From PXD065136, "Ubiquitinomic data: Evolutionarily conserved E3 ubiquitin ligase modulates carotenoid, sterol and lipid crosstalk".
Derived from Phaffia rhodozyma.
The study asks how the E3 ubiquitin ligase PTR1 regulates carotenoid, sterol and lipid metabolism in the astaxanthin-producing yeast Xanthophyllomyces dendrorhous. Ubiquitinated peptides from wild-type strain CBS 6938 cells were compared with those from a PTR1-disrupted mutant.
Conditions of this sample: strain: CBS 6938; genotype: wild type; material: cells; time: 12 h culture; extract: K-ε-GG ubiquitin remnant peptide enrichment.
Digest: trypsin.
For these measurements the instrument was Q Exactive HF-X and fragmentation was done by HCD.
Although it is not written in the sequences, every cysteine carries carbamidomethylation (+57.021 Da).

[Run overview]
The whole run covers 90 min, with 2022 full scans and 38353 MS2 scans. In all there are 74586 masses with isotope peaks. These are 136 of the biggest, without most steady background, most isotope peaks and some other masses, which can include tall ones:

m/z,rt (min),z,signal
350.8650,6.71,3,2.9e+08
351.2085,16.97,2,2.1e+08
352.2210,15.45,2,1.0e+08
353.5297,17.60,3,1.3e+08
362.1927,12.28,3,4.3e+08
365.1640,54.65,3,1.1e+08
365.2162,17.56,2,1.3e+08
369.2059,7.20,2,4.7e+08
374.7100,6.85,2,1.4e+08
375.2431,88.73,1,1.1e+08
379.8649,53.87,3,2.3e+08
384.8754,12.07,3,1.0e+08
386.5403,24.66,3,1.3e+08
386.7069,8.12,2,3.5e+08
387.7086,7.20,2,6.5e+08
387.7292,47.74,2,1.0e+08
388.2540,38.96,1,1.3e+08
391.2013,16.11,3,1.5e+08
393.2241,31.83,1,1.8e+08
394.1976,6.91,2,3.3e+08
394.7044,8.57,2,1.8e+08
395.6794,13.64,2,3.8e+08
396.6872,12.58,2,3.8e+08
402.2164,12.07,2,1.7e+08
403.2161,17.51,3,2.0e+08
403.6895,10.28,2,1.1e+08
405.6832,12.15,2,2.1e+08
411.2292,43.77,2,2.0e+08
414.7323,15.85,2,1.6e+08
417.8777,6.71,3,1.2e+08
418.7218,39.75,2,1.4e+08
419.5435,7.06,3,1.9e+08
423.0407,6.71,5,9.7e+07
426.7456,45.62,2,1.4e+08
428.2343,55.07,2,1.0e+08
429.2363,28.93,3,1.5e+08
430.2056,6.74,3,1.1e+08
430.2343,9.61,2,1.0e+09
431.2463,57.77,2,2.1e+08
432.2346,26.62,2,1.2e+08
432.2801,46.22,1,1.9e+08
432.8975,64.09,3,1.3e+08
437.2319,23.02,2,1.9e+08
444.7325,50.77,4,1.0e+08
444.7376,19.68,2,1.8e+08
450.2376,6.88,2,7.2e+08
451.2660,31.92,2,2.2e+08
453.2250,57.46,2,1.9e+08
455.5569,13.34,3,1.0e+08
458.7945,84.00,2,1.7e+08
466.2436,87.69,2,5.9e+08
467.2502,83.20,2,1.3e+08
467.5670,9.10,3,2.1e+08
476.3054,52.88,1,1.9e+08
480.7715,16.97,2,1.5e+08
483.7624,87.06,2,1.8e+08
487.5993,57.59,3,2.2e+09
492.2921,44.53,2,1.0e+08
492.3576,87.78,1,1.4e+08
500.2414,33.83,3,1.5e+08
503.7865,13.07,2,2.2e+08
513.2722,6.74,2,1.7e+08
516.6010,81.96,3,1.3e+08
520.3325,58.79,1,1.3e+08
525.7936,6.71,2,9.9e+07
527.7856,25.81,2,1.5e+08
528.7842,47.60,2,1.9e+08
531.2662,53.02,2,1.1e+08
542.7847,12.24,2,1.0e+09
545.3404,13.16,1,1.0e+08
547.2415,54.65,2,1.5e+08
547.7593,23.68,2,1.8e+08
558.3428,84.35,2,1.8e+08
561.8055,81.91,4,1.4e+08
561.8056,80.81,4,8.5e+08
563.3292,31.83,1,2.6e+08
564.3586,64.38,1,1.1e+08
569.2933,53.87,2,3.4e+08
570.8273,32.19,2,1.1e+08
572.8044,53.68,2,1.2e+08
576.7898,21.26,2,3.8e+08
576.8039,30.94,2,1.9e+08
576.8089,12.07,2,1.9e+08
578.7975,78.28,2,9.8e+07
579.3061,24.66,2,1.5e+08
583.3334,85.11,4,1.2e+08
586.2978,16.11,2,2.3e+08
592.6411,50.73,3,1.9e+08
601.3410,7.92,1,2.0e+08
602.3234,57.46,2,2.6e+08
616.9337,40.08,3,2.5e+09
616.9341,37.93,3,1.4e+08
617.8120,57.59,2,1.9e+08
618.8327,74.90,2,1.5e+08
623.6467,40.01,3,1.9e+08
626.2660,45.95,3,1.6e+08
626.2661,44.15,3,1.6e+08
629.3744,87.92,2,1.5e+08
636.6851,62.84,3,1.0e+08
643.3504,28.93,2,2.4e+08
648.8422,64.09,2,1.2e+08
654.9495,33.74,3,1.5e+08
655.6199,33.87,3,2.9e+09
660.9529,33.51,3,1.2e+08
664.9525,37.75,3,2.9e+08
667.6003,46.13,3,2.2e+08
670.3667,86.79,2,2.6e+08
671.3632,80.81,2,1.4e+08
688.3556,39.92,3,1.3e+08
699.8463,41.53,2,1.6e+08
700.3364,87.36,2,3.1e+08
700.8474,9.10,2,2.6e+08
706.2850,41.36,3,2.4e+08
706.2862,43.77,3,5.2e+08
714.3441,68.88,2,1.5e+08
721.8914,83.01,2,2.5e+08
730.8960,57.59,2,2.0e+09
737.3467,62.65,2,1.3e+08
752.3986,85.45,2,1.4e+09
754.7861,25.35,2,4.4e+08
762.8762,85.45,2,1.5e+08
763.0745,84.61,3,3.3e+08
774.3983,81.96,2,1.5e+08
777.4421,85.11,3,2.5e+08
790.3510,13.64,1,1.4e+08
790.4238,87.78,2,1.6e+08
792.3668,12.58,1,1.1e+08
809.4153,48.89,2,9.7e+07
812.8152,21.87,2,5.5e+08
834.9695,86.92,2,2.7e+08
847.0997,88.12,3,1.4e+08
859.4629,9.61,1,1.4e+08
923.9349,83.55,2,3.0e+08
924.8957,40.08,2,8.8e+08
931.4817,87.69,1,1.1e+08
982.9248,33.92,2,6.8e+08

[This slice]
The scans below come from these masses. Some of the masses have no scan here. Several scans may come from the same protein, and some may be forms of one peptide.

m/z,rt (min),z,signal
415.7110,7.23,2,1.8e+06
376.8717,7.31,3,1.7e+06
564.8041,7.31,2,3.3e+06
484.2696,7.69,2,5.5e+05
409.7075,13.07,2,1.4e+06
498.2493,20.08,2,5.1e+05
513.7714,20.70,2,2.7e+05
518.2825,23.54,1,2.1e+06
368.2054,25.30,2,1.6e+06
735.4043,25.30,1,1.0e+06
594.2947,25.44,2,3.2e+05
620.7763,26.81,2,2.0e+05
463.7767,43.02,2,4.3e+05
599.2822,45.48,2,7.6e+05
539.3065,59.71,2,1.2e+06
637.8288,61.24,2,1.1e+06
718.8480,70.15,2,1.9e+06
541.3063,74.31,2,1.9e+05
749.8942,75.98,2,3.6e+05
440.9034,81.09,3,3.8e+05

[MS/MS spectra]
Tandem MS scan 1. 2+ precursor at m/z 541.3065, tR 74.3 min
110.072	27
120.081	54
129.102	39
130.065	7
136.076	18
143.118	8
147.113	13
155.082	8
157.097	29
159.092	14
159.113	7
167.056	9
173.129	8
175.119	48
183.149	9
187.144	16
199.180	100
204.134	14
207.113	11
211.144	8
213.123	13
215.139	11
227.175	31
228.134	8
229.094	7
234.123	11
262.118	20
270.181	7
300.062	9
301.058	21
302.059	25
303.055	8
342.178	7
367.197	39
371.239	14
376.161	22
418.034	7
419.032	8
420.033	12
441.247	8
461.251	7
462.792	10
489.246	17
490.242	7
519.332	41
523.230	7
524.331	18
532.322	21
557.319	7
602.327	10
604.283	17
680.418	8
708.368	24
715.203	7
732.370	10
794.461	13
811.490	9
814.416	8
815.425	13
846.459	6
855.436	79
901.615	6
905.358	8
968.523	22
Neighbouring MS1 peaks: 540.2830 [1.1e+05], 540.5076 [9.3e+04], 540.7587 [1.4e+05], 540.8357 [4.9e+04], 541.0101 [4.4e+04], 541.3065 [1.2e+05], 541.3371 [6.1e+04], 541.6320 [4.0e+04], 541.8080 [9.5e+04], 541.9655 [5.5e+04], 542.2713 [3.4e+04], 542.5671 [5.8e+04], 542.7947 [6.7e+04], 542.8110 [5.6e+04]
Candidates, best first: {"ILFNNIYGK": 0.99}
Protein: Uncharacterized protein (A0A0F7SFX0, Phaffia rhodozyma)
Fragment matches:
199.18	a(2)
855.44	y(7)
120.08	F immonium
367.20	y(3)
129.10	y(1)-H2O
227.18	b(2)
708.37	y(6)
968.52	y(8)
376.16	int(FNN)
136.08	Y immonium
489.25	int(LFNN)
204.13	y(2)
147.11	y(1)
602.33	b(5)
342.18	int(NNI)

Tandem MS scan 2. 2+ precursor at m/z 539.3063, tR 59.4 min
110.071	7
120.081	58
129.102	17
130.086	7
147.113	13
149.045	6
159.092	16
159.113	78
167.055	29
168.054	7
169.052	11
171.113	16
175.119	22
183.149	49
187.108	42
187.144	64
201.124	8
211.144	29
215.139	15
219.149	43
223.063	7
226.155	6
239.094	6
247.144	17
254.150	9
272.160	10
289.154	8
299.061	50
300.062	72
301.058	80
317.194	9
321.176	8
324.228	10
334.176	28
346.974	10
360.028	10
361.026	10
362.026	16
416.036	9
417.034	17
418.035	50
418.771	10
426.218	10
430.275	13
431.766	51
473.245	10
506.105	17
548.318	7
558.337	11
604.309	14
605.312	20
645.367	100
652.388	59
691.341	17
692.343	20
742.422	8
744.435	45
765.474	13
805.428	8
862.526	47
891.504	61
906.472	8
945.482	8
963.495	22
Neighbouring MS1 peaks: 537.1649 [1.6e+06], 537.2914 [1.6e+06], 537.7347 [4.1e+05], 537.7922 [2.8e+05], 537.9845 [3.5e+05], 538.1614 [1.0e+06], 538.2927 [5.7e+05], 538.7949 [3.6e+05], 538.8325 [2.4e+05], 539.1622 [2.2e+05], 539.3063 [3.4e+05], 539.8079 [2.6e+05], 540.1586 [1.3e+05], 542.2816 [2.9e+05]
Candidates, best first: {"SVFVSQLAAR": 0.99}
Protein: Transcriptional coactivator CAPER (RRM superfamily) (A0A0F7SRX8, Phaffia rhodozyma)
Fragment matches:
645.37	y(6)
159.11	a(2)
891.50	y(8)
120.08	F immonium
744.44	y(7)
187.11	b(2)
334.18	b(3)
175.12	y(1)
430.28	y(4)
558.34	y(5)
317.19	y(3)
Probable co-eluting peptide: IGTLSPWSSK (2+), giving y(1) 147.11, b(2) 171.11, b(3) 272.16, y(3) 321.18, y(5) 604.31, y(6) 691.34

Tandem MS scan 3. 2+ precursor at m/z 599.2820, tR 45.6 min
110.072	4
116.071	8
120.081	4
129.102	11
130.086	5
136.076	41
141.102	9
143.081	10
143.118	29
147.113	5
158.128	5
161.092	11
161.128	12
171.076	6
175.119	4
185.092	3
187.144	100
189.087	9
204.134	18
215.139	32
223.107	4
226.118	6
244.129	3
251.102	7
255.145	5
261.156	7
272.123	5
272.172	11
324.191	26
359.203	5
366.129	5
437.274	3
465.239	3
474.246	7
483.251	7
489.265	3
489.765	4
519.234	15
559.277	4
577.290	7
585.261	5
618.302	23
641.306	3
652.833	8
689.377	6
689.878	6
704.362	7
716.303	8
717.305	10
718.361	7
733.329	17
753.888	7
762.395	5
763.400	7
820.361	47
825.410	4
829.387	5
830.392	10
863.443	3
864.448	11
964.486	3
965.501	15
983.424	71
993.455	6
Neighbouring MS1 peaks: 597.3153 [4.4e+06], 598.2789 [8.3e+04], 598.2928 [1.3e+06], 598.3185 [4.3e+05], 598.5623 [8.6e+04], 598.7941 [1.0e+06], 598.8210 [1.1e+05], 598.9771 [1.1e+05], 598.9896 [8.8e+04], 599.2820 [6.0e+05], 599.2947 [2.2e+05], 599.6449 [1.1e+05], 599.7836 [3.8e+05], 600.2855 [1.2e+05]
Candidates, best first: {"TLYSDVCSPR": 0.99}
Protein: Uncharacterized protein (A0A0F7SFX0, Phaffia rhodozyma)
Fragment matches:
187.14	a(2)
983.42	y(8)
820.36	y(7)
136.08	Y immonium
215.14	b(2)
618.30	y(5)
733.33	y(6)
519.23	y(4)
272.17	y(2)
716.30	y(6)-NH3
251.10	int(YS)
359.20	y(3)
366.13	int(YSD)
255.15	y(2)-NH3
223.11	int(YS-CO)
175.12	y(1)
185.09	int(SP)

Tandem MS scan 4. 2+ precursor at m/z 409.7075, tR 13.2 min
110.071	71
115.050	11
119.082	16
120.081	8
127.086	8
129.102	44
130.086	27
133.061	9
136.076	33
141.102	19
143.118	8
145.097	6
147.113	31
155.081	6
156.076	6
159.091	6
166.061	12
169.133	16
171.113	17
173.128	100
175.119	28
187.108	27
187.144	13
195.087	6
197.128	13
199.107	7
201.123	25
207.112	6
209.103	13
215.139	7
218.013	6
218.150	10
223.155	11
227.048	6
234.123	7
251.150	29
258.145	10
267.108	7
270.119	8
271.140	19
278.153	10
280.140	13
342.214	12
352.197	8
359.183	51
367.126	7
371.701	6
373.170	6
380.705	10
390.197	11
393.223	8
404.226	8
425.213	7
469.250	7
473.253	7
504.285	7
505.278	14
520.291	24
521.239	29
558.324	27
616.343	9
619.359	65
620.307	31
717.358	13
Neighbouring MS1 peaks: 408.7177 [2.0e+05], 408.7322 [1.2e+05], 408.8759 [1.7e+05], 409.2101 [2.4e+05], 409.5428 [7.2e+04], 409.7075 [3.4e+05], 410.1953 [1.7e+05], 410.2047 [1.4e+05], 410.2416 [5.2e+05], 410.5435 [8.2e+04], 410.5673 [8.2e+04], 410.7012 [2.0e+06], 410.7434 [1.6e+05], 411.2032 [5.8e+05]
Candidates, best first: {"TPVMNEK": 0.99}
Protein: U3 small nucleolar ribonucleoprotein protein MPP10 (A0A0F7SFV7, Phaffia rhodozyma)
Fragment matches:
359.18	y(6)(2+)
129.10	y(1)-H2O
147.11	y(1)
620.31	y(5)
521.24	y(4)
130.09	y(1)-NH3
171.11	a(2)
717.36	y(6)
390.20	y(3)
258.15	y(2)-H2O
199.11	b(2)
373.17	y(3)-NH3

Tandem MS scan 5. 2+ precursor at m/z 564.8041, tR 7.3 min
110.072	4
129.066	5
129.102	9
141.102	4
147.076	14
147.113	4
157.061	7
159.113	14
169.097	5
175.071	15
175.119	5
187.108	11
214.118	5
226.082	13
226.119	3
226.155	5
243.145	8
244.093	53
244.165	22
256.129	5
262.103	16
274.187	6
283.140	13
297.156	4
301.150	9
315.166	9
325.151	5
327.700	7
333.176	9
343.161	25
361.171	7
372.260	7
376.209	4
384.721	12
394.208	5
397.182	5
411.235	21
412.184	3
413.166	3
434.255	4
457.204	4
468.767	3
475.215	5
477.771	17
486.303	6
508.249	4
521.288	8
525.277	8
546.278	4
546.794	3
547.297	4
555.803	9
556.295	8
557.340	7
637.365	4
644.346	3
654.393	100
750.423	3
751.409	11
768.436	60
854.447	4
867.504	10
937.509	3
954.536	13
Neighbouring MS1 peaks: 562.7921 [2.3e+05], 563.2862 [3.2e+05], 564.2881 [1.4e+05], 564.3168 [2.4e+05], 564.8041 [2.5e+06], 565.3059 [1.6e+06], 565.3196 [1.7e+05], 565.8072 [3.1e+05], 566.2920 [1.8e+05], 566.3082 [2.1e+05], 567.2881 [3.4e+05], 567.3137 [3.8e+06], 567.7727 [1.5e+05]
Candidates, best first: {"SSSVNPANKPK": 0.99}
Protein: Suppressor of G2 allele of skp1 (A0A0F7SSI3, Phaffia rhodozyma)
Fragment matches:
654.39	y(6)
768.44	y(7)
244.09	b(3)-H2O
343.16	b(4)-H2O
244.17	y(2)
411.24	int(PANK)
477.77	y(9)(2+)
262.10	b(3)
175.07	b(2)
147.08	a(2)
159.11	int(SV-CO)
954.54	y(9)
283.14	int(NPA)
384.72	y(7)(2+)
187.11	int(SV)
751.41	y(7)-NH3
867.50	y(8)
555.80	parent-H2O(2+)
129.10	y(1)-H2O
333.18	a(4)
301.15	int(SVN)
243.15	int(NK)
556.30	parent-NH3(2+)
521.29	y(10)(2+)
557.34	y(5)
361.17	b(4)
327.70	y(6)(2+)
372.26	y(3)
157.06	b(2)-H2O
486.30	y(4)
397.18	int(NPAN)
214.12	int(VN)
475.22	b(5)
226.16	y(2)-H2O
169.10	int(PA)
147.11	y(1)
637.37	y(6)-NH3
457.20	b(5)-H2O
434.26	y(8)(2+)
376.21	y(7)-NH3(2+)
141.10	int(PA-CO)
937.51	y(9)-NH3
468.77	y(9)-H2O(2+)

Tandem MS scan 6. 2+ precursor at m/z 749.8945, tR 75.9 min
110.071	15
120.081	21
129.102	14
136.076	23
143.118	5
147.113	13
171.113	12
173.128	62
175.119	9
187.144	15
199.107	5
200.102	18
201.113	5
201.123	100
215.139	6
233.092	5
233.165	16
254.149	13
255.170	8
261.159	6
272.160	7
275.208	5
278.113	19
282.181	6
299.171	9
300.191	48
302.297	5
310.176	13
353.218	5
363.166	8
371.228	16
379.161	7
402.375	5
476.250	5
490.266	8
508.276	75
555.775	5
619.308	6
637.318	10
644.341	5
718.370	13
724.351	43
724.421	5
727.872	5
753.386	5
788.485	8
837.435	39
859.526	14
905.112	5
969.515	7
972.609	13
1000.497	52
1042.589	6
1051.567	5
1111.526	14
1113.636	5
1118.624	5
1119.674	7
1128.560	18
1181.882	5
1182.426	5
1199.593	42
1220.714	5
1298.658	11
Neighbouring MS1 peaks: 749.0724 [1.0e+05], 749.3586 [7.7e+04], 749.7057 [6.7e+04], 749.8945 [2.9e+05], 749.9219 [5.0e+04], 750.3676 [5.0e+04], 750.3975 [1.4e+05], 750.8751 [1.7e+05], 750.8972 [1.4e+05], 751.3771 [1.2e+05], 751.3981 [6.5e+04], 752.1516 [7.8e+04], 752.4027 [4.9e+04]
Candidates, best first: {"SLVAQYISEPTYK": 0.99}
Protein: Transcriptional coactivator CAPER (RRM superfamily) (A0A0F7SRX8, Phaffia rhodozyma)
Fragment matches:
201.12	b(2)
508.28	y(4)
173.13	a(2)
1000.50	y(8)
300.19	b(3)
724.35	y(6)
1199.59	y(10)
837.44	y(7)
136.08	Y immonium
1128.56	y(9)
200.10	int(AQ)
371.23	b(4)
129.10	y(1)-H2O
1111.53	y(9)-NH3
147.11	y(1)
310.18	y(2)
171.11	int(VA)
1298.66	y(11)
637.32	y(5)
299.17	int(VAQ)
363.17	int(AQY)
490.27	y(4)-H2O
282.18	b(3)-H2O
619.31	y(5)-H2O
644.34	b(6)-H2O
199.11	int(PT)
353.22	b(4)-H2O
476.25	int(AQYI)
143.12	int(VA-CO)
555.78	y(9)-H2O(2+)

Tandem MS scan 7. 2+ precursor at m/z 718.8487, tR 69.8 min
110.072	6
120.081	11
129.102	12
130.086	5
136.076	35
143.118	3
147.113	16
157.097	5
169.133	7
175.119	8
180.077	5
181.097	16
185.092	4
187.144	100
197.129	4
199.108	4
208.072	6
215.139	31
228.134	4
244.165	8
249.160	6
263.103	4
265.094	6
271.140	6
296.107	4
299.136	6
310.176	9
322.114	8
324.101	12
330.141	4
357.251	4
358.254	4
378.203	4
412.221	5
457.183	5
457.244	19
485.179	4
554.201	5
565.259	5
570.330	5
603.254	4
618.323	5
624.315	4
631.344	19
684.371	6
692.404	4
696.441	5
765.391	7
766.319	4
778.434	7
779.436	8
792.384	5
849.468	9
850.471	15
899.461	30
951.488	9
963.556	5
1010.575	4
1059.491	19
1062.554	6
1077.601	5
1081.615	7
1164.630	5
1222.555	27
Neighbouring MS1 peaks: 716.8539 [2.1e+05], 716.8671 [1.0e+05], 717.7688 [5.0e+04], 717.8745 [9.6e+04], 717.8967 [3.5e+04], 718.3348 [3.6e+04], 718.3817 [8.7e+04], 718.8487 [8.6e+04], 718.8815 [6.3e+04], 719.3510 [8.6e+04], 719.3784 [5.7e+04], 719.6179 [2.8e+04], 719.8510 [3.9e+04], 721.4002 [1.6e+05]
Candidates, best first: {"TIYCSQNIFYK": 0.99}
Protein: Putative Xaa-Pro aminopeptidase (A0A0F7SPK1, Phaffia rhodozyma)
Fragment matches:
187.14	a(2)
136.08	Y immonium
215.14	b(2)
899.46	y(7)
1222.56	y(9)
457.24	y(3)
1059.49	y(8)
147.11	y(1)
324.10	int(YC)
129.10	y(1)-H2O
120.08	F immonium
310.18	y(2)
684.37	y(5)
130.09	y(1)-NH3
570.33	y(4)
228.13	int(NI)
197.13	b(2)-H2O
330.14	int(SQN)
378.20	b(3)
296.11	int(YC-CO)

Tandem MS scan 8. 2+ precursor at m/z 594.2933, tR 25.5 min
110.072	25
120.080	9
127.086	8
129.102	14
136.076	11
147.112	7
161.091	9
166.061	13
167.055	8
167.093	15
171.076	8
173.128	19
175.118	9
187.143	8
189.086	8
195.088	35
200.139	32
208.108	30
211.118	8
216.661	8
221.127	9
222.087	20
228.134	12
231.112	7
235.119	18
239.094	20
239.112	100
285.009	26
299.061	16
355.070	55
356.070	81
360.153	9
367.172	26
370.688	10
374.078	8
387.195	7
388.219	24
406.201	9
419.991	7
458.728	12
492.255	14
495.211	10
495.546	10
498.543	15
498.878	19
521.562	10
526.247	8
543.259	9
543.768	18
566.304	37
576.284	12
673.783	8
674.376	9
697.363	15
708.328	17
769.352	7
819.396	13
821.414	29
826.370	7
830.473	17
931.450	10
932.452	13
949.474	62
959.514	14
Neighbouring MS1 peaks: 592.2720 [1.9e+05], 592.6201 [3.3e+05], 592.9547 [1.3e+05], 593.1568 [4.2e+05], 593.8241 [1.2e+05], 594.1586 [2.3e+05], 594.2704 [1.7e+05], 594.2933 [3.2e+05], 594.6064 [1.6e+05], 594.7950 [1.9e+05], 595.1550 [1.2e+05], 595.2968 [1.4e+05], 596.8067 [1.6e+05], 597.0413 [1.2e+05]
Candidates, best first: {"THQLDTPYGR": 0.99}
Protein: Uncharacterized protein (A0A0F7SHQ6, Phaffia rhodozyma)
Fragment matches:
239.11	b(2)
949.47	y(8)
821.41	y(7)
367.17	b(3)
110.07	H immonium
543.77	y(9)(2+)
708.33	y(6)
492.26	y(4)
932.45	y(8)-NH3
136.08	Y immonium
175.12	y(1)
211.12	a(2)

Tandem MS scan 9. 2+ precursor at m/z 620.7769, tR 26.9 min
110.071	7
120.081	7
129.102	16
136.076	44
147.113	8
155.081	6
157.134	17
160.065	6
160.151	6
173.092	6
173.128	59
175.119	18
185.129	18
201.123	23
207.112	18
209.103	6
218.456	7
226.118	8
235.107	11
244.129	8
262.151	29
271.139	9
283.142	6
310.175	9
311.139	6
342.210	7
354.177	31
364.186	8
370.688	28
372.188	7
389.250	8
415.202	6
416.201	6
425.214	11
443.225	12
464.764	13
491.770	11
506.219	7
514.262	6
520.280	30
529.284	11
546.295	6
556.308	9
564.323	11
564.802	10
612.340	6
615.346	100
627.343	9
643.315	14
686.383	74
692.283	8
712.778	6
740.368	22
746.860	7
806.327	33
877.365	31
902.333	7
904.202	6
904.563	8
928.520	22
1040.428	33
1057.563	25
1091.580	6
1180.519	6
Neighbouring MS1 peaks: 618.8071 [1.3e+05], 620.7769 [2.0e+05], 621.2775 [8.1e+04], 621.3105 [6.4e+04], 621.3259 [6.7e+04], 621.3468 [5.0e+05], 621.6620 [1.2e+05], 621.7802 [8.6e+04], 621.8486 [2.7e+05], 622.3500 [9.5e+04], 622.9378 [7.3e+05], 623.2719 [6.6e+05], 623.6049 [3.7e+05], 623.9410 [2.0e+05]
Candidates, best first: {"SIYANADEDSR": 0.99}
Protein: Suppressor of G2 allele of skp1 (A0A0F7SSI3, Phaffia rhodozyma)
Fragment matches:
173.13	a(2)
136.08	Y immonium
806.33	y(7)
1040.43	y(9)
877.37	y(8)
262.15	y(2)
201.12	b(2)
175.12	y(1)
364.19	b(3)
692.28	y(6)
506.22	y(4)

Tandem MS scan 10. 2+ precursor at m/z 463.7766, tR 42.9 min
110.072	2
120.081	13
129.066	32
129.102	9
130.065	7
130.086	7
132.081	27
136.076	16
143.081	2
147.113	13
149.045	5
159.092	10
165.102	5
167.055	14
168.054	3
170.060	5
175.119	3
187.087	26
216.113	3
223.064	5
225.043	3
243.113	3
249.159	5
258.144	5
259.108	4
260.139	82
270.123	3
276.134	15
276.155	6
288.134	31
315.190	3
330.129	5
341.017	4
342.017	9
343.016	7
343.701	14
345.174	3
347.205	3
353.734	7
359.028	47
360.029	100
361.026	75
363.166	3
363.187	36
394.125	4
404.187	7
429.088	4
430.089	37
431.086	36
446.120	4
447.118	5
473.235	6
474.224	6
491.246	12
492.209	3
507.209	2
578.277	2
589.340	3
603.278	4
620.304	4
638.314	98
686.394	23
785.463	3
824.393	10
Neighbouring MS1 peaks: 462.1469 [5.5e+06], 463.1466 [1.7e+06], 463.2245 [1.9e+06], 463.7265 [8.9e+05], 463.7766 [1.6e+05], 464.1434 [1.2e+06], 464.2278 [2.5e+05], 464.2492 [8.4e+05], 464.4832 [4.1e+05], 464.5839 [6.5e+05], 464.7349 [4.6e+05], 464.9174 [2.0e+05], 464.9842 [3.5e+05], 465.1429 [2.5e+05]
Candidates, best first: {"YGPVLHIK": 0.90}
Protein: Transcriptional coactivator CAPER (RRM superfamily) (A0A0F7SRX8, Phaffia rhodozyma)
Fragment matches:
136.08	Y immonium
147.11	y(1)
129.10	y(1)-H2O
130.09	y(1)-NH3
353.73	y(6)(2+)
110.07	H immonium
Probable co-eluting peptide: TWFQSEK (2+), giving y(2) 276.16, b(2) 288.13, y(3) 363.19, y(4) 491.25, y(5) 638.31, y(6) 824.39

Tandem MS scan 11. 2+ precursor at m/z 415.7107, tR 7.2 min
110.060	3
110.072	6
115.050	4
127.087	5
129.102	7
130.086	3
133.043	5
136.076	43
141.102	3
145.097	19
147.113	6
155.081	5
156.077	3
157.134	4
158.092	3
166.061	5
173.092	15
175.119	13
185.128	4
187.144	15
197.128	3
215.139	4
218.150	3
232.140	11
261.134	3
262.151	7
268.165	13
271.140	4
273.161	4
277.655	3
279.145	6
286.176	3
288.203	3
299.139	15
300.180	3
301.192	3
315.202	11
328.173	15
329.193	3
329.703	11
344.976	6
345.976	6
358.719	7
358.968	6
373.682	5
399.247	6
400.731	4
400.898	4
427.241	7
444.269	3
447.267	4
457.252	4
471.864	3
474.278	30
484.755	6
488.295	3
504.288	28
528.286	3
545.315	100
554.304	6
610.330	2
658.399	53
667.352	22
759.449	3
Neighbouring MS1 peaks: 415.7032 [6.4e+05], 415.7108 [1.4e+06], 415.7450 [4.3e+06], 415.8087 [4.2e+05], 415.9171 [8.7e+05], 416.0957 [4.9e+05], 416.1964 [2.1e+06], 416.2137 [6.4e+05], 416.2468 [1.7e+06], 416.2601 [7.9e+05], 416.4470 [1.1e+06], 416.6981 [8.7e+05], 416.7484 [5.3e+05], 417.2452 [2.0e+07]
Candidates, best first: none found

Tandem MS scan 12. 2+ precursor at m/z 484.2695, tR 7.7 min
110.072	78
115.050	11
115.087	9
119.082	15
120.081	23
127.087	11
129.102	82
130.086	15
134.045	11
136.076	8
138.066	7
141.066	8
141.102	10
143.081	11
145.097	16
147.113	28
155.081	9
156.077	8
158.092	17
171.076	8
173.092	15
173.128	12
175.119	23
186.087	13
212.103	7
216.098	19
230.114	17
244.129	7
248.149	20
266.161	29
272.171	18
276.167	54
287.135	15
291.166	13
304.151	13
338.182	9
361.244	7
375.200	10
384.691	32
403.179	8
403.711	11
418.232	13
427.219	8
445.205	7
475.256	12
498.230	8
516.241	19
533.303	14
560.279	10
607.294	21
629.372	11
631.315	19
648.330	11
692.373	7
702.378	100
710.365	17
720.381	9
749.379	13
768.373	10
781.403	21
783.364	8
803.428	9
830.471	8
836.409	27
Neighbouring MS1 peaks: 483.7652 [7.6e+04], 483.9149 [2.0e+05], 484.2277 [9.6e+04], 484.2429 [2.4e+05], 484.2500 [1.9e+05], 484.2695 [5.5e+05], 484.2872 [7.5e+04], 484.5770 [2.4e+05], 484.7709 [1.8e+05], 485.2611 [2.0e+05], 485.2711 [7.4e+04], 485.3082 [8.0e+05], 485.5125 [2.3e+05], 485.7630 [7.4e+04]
Candidates, best first: {"HKPTLDTR": 0.55, "other": 0.45}
Protein: Protein BFR2 (A0A0F7SKG3, Phaffia rhodozyma), if the peptide is right
Fragment matches:
702.38	y(6)
110.07	H immonium
276.17	y(2)
266.16	b(2)
175.12	y(1)
248.15	b(2)-H2O
158.09	y(1)-NH3
830.47	y(7)
427.22	int(PTLD)
244.13	y(4)-NH3(2+)
692.37	b(6)

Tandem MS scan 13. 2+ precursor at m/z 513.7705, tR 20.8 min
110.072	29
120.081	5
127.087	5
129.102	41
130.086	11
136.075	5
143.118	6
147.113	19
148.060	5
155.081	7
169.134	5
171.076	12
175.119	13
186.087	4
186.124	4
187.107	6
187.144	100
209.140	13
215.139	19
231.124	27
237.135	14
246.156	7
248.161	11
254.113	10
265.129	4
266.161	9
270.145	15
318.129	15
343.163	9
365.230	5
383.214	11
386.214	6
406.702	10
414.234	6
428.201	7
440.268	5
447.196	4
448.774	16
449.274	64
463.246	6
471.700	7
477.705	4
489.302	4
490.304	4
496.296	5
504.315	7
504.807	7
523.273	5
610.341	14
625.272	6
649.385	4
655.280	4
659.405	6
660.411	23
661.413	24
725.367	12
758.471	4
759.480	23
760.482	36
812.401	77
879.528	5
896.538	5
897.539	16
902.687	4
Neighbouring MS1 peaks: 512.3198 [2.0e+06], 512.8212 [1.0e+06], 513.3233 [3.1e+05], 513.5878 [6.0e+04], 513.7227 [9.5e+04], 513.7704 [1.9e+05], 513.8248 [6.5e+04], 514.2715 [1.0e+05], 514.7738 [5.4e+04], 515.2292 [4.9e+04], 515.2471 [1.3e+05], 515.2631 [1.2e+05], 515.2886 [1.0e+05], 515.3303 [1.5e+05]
Candidates, best first: {"TLSDNIHAR": 0.99}
Protein: Uncharacterized protein (A0A0F7SHQ6, Phaffia rhodozyma)
Fragment matches:
187.14	a(2)
812.40	y(7)
110.07	H immonium
215.14	b(2)
610.34	y(5)
175.12	y(1)
725.37	y(6)
383.21	y(3)
406.70	y(7)(2+)
343.16	int(DNI)
246.16	y(2)
463.25	y(8)(2+)
496.30	y(4)
Probable co-eluting peptide: KHVGIGALTK (2+), giving y(1) 147.11, y(2) 248.16, b(2) 266.16, b(3) 365.23, y(5) 489.30, y(7) 659.41, y(8) 758.47

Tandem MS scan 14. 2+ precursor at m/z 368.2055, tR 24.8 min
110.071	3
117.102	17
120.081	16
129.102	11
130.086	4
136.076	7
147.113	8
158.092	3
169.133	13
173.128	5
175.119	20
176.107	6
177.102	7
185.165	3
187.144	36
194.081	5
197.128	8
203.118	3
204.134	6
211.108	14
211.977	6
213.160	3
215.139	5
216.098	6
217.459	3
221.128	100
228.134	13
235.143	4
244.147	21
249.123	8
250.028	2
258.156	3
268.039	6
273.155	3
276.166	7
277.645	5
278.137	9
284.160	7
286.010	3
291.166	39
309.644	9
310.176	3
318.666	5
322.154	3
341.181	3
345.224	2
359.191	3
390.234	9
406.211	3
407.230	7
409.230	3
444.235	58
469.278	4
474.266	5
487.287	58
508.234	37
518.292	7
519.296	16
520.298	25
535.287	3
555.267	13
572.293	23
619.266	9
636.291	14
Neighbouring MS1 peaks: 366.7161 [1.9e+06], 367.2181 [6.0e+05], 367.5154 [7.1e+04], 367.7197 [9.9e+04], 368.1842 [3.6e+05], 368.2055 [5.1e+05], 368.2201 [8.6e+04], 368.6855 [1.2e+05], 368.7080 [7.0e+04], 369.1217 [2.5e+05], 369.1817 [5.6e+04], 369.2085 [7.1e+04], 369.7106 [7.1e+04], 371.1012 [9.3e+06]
Candidates, best first: {"TFPVSGK": 0.99}
Protein: Putative Xaa-Pro aminopeptidase (A0A0F7SPK1, Phaffia rhodozyma)
Fragment matches:
221.13	a(2)
487.29	y(5)
291.17	y(3)
244.15	y(5)(2+)
120.08	F immonium
129.10	y(1)-H2O
390.23	y(4)
249.12	b(2)
147.11	y(1)
284.16	int(PVS)
204.13	y(2)
469.28	y(5)-H2O
130.09	y(1)-NH3
235.14	y(5)-H2O(2+)
341.18	int(PVSG)
273.16	y(3)-H2O

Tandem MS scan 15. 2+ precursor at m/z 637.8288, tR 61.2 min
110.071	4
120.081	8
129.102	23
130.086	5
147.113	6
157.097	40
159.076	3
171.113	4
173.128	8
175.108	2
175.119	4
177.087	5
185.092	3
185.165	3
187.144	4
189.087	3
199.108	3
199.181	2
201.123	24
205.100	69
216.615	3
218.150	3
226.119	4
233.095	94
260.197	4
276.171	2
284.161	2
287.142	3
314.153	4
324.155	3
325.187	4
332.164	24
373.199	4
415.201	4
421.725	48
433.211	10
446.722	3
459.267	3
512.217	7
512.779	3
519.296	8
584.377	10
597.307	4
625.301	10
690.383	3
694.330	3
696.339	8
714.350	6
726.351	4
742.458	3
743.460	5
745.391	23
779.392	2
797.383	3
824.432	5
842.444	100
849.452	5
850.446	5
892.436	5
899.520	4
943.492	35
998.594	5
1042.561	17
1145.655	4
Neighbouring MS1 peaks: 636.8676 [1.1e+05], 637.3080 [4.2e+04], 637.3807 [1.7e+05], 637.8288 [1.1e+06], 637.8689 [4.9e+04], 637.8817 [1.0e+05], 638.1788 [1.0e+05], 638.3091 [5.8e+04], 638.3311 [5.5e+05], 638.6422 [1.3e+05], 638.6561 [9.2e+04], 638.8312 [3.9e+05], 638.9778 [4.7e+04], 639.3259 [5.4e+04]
Candidates, best first: {"TMVTPPEGMIAK": 0.99}
Protein: Suppressor of G2 allele of skp1 (A0A0F7SSI3, Phaffia rhodozyma)
Fragment matches:
842.44	y(8)
233.10	b(2)
205.10	a(2)
421.73	y(8)(2+)
943.49	y(9)
201.12	y(2)-NH3
332.16	b(3)
129.10	y(1)-H2O
745.39	y(7)
1042.56	y(10)
625.30	int(PPEGMI)
433.21	b(4)
519.30	y(5)
512.22	int(PPEGM)
147.11	y(1)
130.09	y(1)-NH3
824.43	y(8)-H2O
314.15	b(3)-H2O
415.20	b(4)-H2O
373.20	y(7)(2+)
171.11	int(TP-CO)
324.16	int(PPE)
199.11	int(TP)
218.15	y(2)
512.78	y(10)-H2O(2+)
Probable co-eluting peptide: KFVESVPQVLK (2+), giving y(2) 260.20, b(2) 276.17, y(5) 584.38, b(6) 690.38, y(8) 899.52, y(9) 998.59, y(10) 1145.66

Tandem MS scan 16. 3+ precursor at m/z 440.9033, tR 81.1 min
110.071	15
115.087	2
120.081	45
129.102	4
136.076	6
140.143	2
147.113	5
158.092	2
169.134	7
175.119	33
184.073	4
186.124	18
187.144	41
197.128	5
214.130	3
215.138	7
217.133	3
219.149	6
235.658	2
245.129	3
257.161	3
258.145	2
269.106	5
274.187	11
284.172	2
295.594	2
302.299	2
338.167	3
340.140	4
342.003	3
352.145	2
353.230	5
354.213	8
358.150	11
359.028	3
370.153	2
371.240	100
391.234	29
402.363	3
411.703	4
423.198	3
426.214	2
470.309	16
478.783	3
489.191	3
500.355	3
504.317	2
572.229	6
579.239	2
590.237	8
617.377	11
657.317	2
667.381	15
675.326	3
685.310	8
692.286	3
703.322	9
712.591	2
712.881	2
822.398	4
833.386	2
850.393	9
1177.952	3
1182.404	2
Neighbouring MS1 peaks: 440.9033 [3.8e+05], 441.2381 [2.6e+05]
Candidates, best first: {"GYHMTLFVPVR selected as M+1": 0.99}
Protein: Putative Xaa-Pro aminopeptidase (A0A0F7SPK1, Phaffia rhodozyma)
Fragment matches:
371.24	y(3)
120.08	F immonium
187.14	int(TL-CO)
175.12	y(1)
186.12	y(3)(2+)
470.31	y(4)
110.07	H immonium
274.19	y(2)
617.38	y(5)
358.15	b(3)
703.32	b(6)
850.39	b(7)
590.24	b(5)
685.31	b(6)-H2O
354.21	y(3)-NH3
169.13	int(VP-CO)
215.14	int(TL)
136.08	Y immonium
572.23	b(5)-H2O
197.13	int(VP)
353.23	y(3)-H2O
269.11	int(HM)
340.14	b(3)-H2O
822.40	a(7)
489.19	b(4)
257.16	y(2)-NH3
675.33	a(6)
158.09	y(1)-NH3
235.66	y(4)(2+)
370.15	int(HMT)
352.15	int(HMT-H2O)

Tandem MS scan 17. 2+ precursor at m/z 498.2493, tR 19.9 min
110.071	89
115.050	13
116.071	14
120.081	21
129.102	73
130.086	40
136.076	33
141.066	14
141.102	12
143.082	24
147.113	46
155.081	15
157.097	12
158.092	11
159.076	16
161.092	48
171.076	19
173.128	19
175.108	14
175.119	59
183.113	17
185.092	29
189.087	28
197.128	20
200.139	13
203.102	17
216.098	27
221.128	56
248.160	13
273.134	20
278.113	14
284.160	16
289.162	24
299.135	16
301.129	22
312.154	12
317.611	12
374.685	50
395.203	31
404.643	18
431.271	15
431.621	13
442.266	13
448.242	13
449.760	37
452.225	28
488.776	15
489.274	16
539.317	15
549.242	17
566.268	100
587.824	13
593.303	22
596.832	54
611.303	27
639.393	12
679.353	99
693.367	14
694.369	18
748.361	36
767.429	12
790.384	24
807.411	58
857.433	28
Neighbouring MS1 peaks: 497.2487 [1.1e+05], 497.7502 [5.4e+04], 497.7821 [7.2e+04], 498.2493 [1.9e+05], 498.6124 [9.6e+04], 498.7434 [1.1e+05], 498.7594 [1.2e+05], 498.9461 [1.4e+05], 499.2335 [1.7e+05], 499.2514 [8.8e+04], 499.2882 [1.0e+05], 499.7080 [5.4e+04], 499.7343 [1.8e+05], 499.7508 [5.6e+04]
Candidates, best first: {"TSQLNYNR": 0.99}
Protein: Uncharacterized protein (A0A0F7SHQ6, Phaffia rhodozyma)
Fragment matches:
566.27	y(4)
679.35	y(5)
175.12	y(1)
807.41	y(6)
161.09	a(2)
136.08	Y immonium
189.09	b(2)
452.23	y(3)
790.38	y(6)-NH3
289.16	y(2)
171.08	b(2)-H2O
549.24	y(4)-NH3
299.14	b(3)-H2O
158.09	y(1)-NH3

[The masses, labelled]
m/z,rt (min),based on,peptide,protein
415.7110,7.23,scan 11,no label,-
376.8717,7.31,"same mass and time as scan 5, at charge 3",SSSVNPANKPK,Suppressor of G2 allele of skp1 (A0A0F7SSI3)
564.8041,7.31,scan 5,SSSVNPANKPK,Suppressor of G2 allele of skp1 (A0A0F7SSI3)
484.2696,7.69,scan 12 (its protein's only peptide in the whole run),HKPTLDTR (uncertain),"Protein BFR2 (A0A0F7SKG3), if the peptide is right (rests on one peptide)"
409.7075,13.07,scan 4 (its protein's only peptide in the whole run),TPVMNEK,U3 small nucleolar ribonucleoprotein protein MPP10 (A0A0F7SFV7) (rests on one peptide)
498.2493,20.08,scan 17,TSQLNYNR,Uncharacterized protein (A0A0F7SHQ6)
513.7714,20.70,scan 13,TLSDNIHAR,Uncharacterized protein (A0A0F7SHQ6)
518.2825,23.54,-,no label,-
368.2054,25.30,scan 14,TFPVSGK,Putative Xaa-Pro aminopeptidase (A0A0F7SPK1)
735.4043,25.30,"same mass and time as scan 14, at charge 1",TFPVSGK,Putative Xaa-Pro aminopeptidase (A0A0F7SPK1)
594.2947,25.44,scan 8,THQLDTPYGR,Uncharacterized protein (A0A0F7SHQ6)
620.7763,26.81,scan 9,SIYANADEDSR,Suppressor of G2 allele of skp1 (A0A0F7SSI3)
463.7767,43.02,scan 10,YGPVLHIK,Transcriptional coactivator CAPER (RRM superfamily) (A0A0F7SRX8)
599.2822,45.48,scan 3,TLYSDVCSPR,Uncharacterized protein (A0A0F7SFX0)
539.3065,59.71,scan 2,SVFVSQLAAR,Transcriptional coactivator CAPER (RRM superfamily) (A0A0F7SRX8)
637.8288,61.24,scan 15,TMVTPPEGMIAK,Suppressor of G2 allele of skp1 (A0A0F7SSI3)
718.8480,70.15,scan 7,TIYCSQNIFYK,Putative Xaa-Pro aminopeptidase (A0A0F7SPK1)
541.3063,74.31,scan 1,ILFNNIYGK,Uncharacterized protein (A0A0F7SFX0)
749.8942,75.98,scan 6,SLVAQYISEPTYK,Transcriptional coactivator CAPER (RRM superfamily) (A0A0F7SRX8)
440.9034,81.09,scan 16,GYHMTLFVPVR selected as M+1,Putative Xaa-Pro aminopeptidase (A0A0F7SPK1)

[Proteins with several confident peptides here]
- Scans 1 and 3: 2 peptides of Uncharacterized protein (A0A0F7SFX0, Phaffia rhodozyma). These scans cover residues 18-27 and 181-189 of its 309 residues.
- Scans 2, 6 and 10: 3 peptides of Transcriptional coactivator CAPER (RRM superfamily) (A0A0F7SRX8, Phaffia rhodozyma). These scans cover residues 220-229, 627-634 and 669-681 of its 684 residues.
- Scans 5, 9 and 15: 3 peptides of Suppressor of G2 allele of skp1 (A0A0F7SSI3, Phaffia rhodozyma). These scans cover residues 109-119, 151-161 and 188-199 of its 203 residues.
- Scans 7, 14 and 16: 3 peptides of Putative Xaa-Pro aminopeptidase (A0A0F7SPK1, Phaffia rhodozyma). These scans cover residues 94-104, 134-144 and 343-349 of its 501 residues.
- Scans 8, 13 and 17: 3 peptides of Uncharacterized protein (A0A0F7SHQ6, Phaffia rhodozyma). These scans cover residues 129-137, 600-609 and 929-936 of its 1151 residues.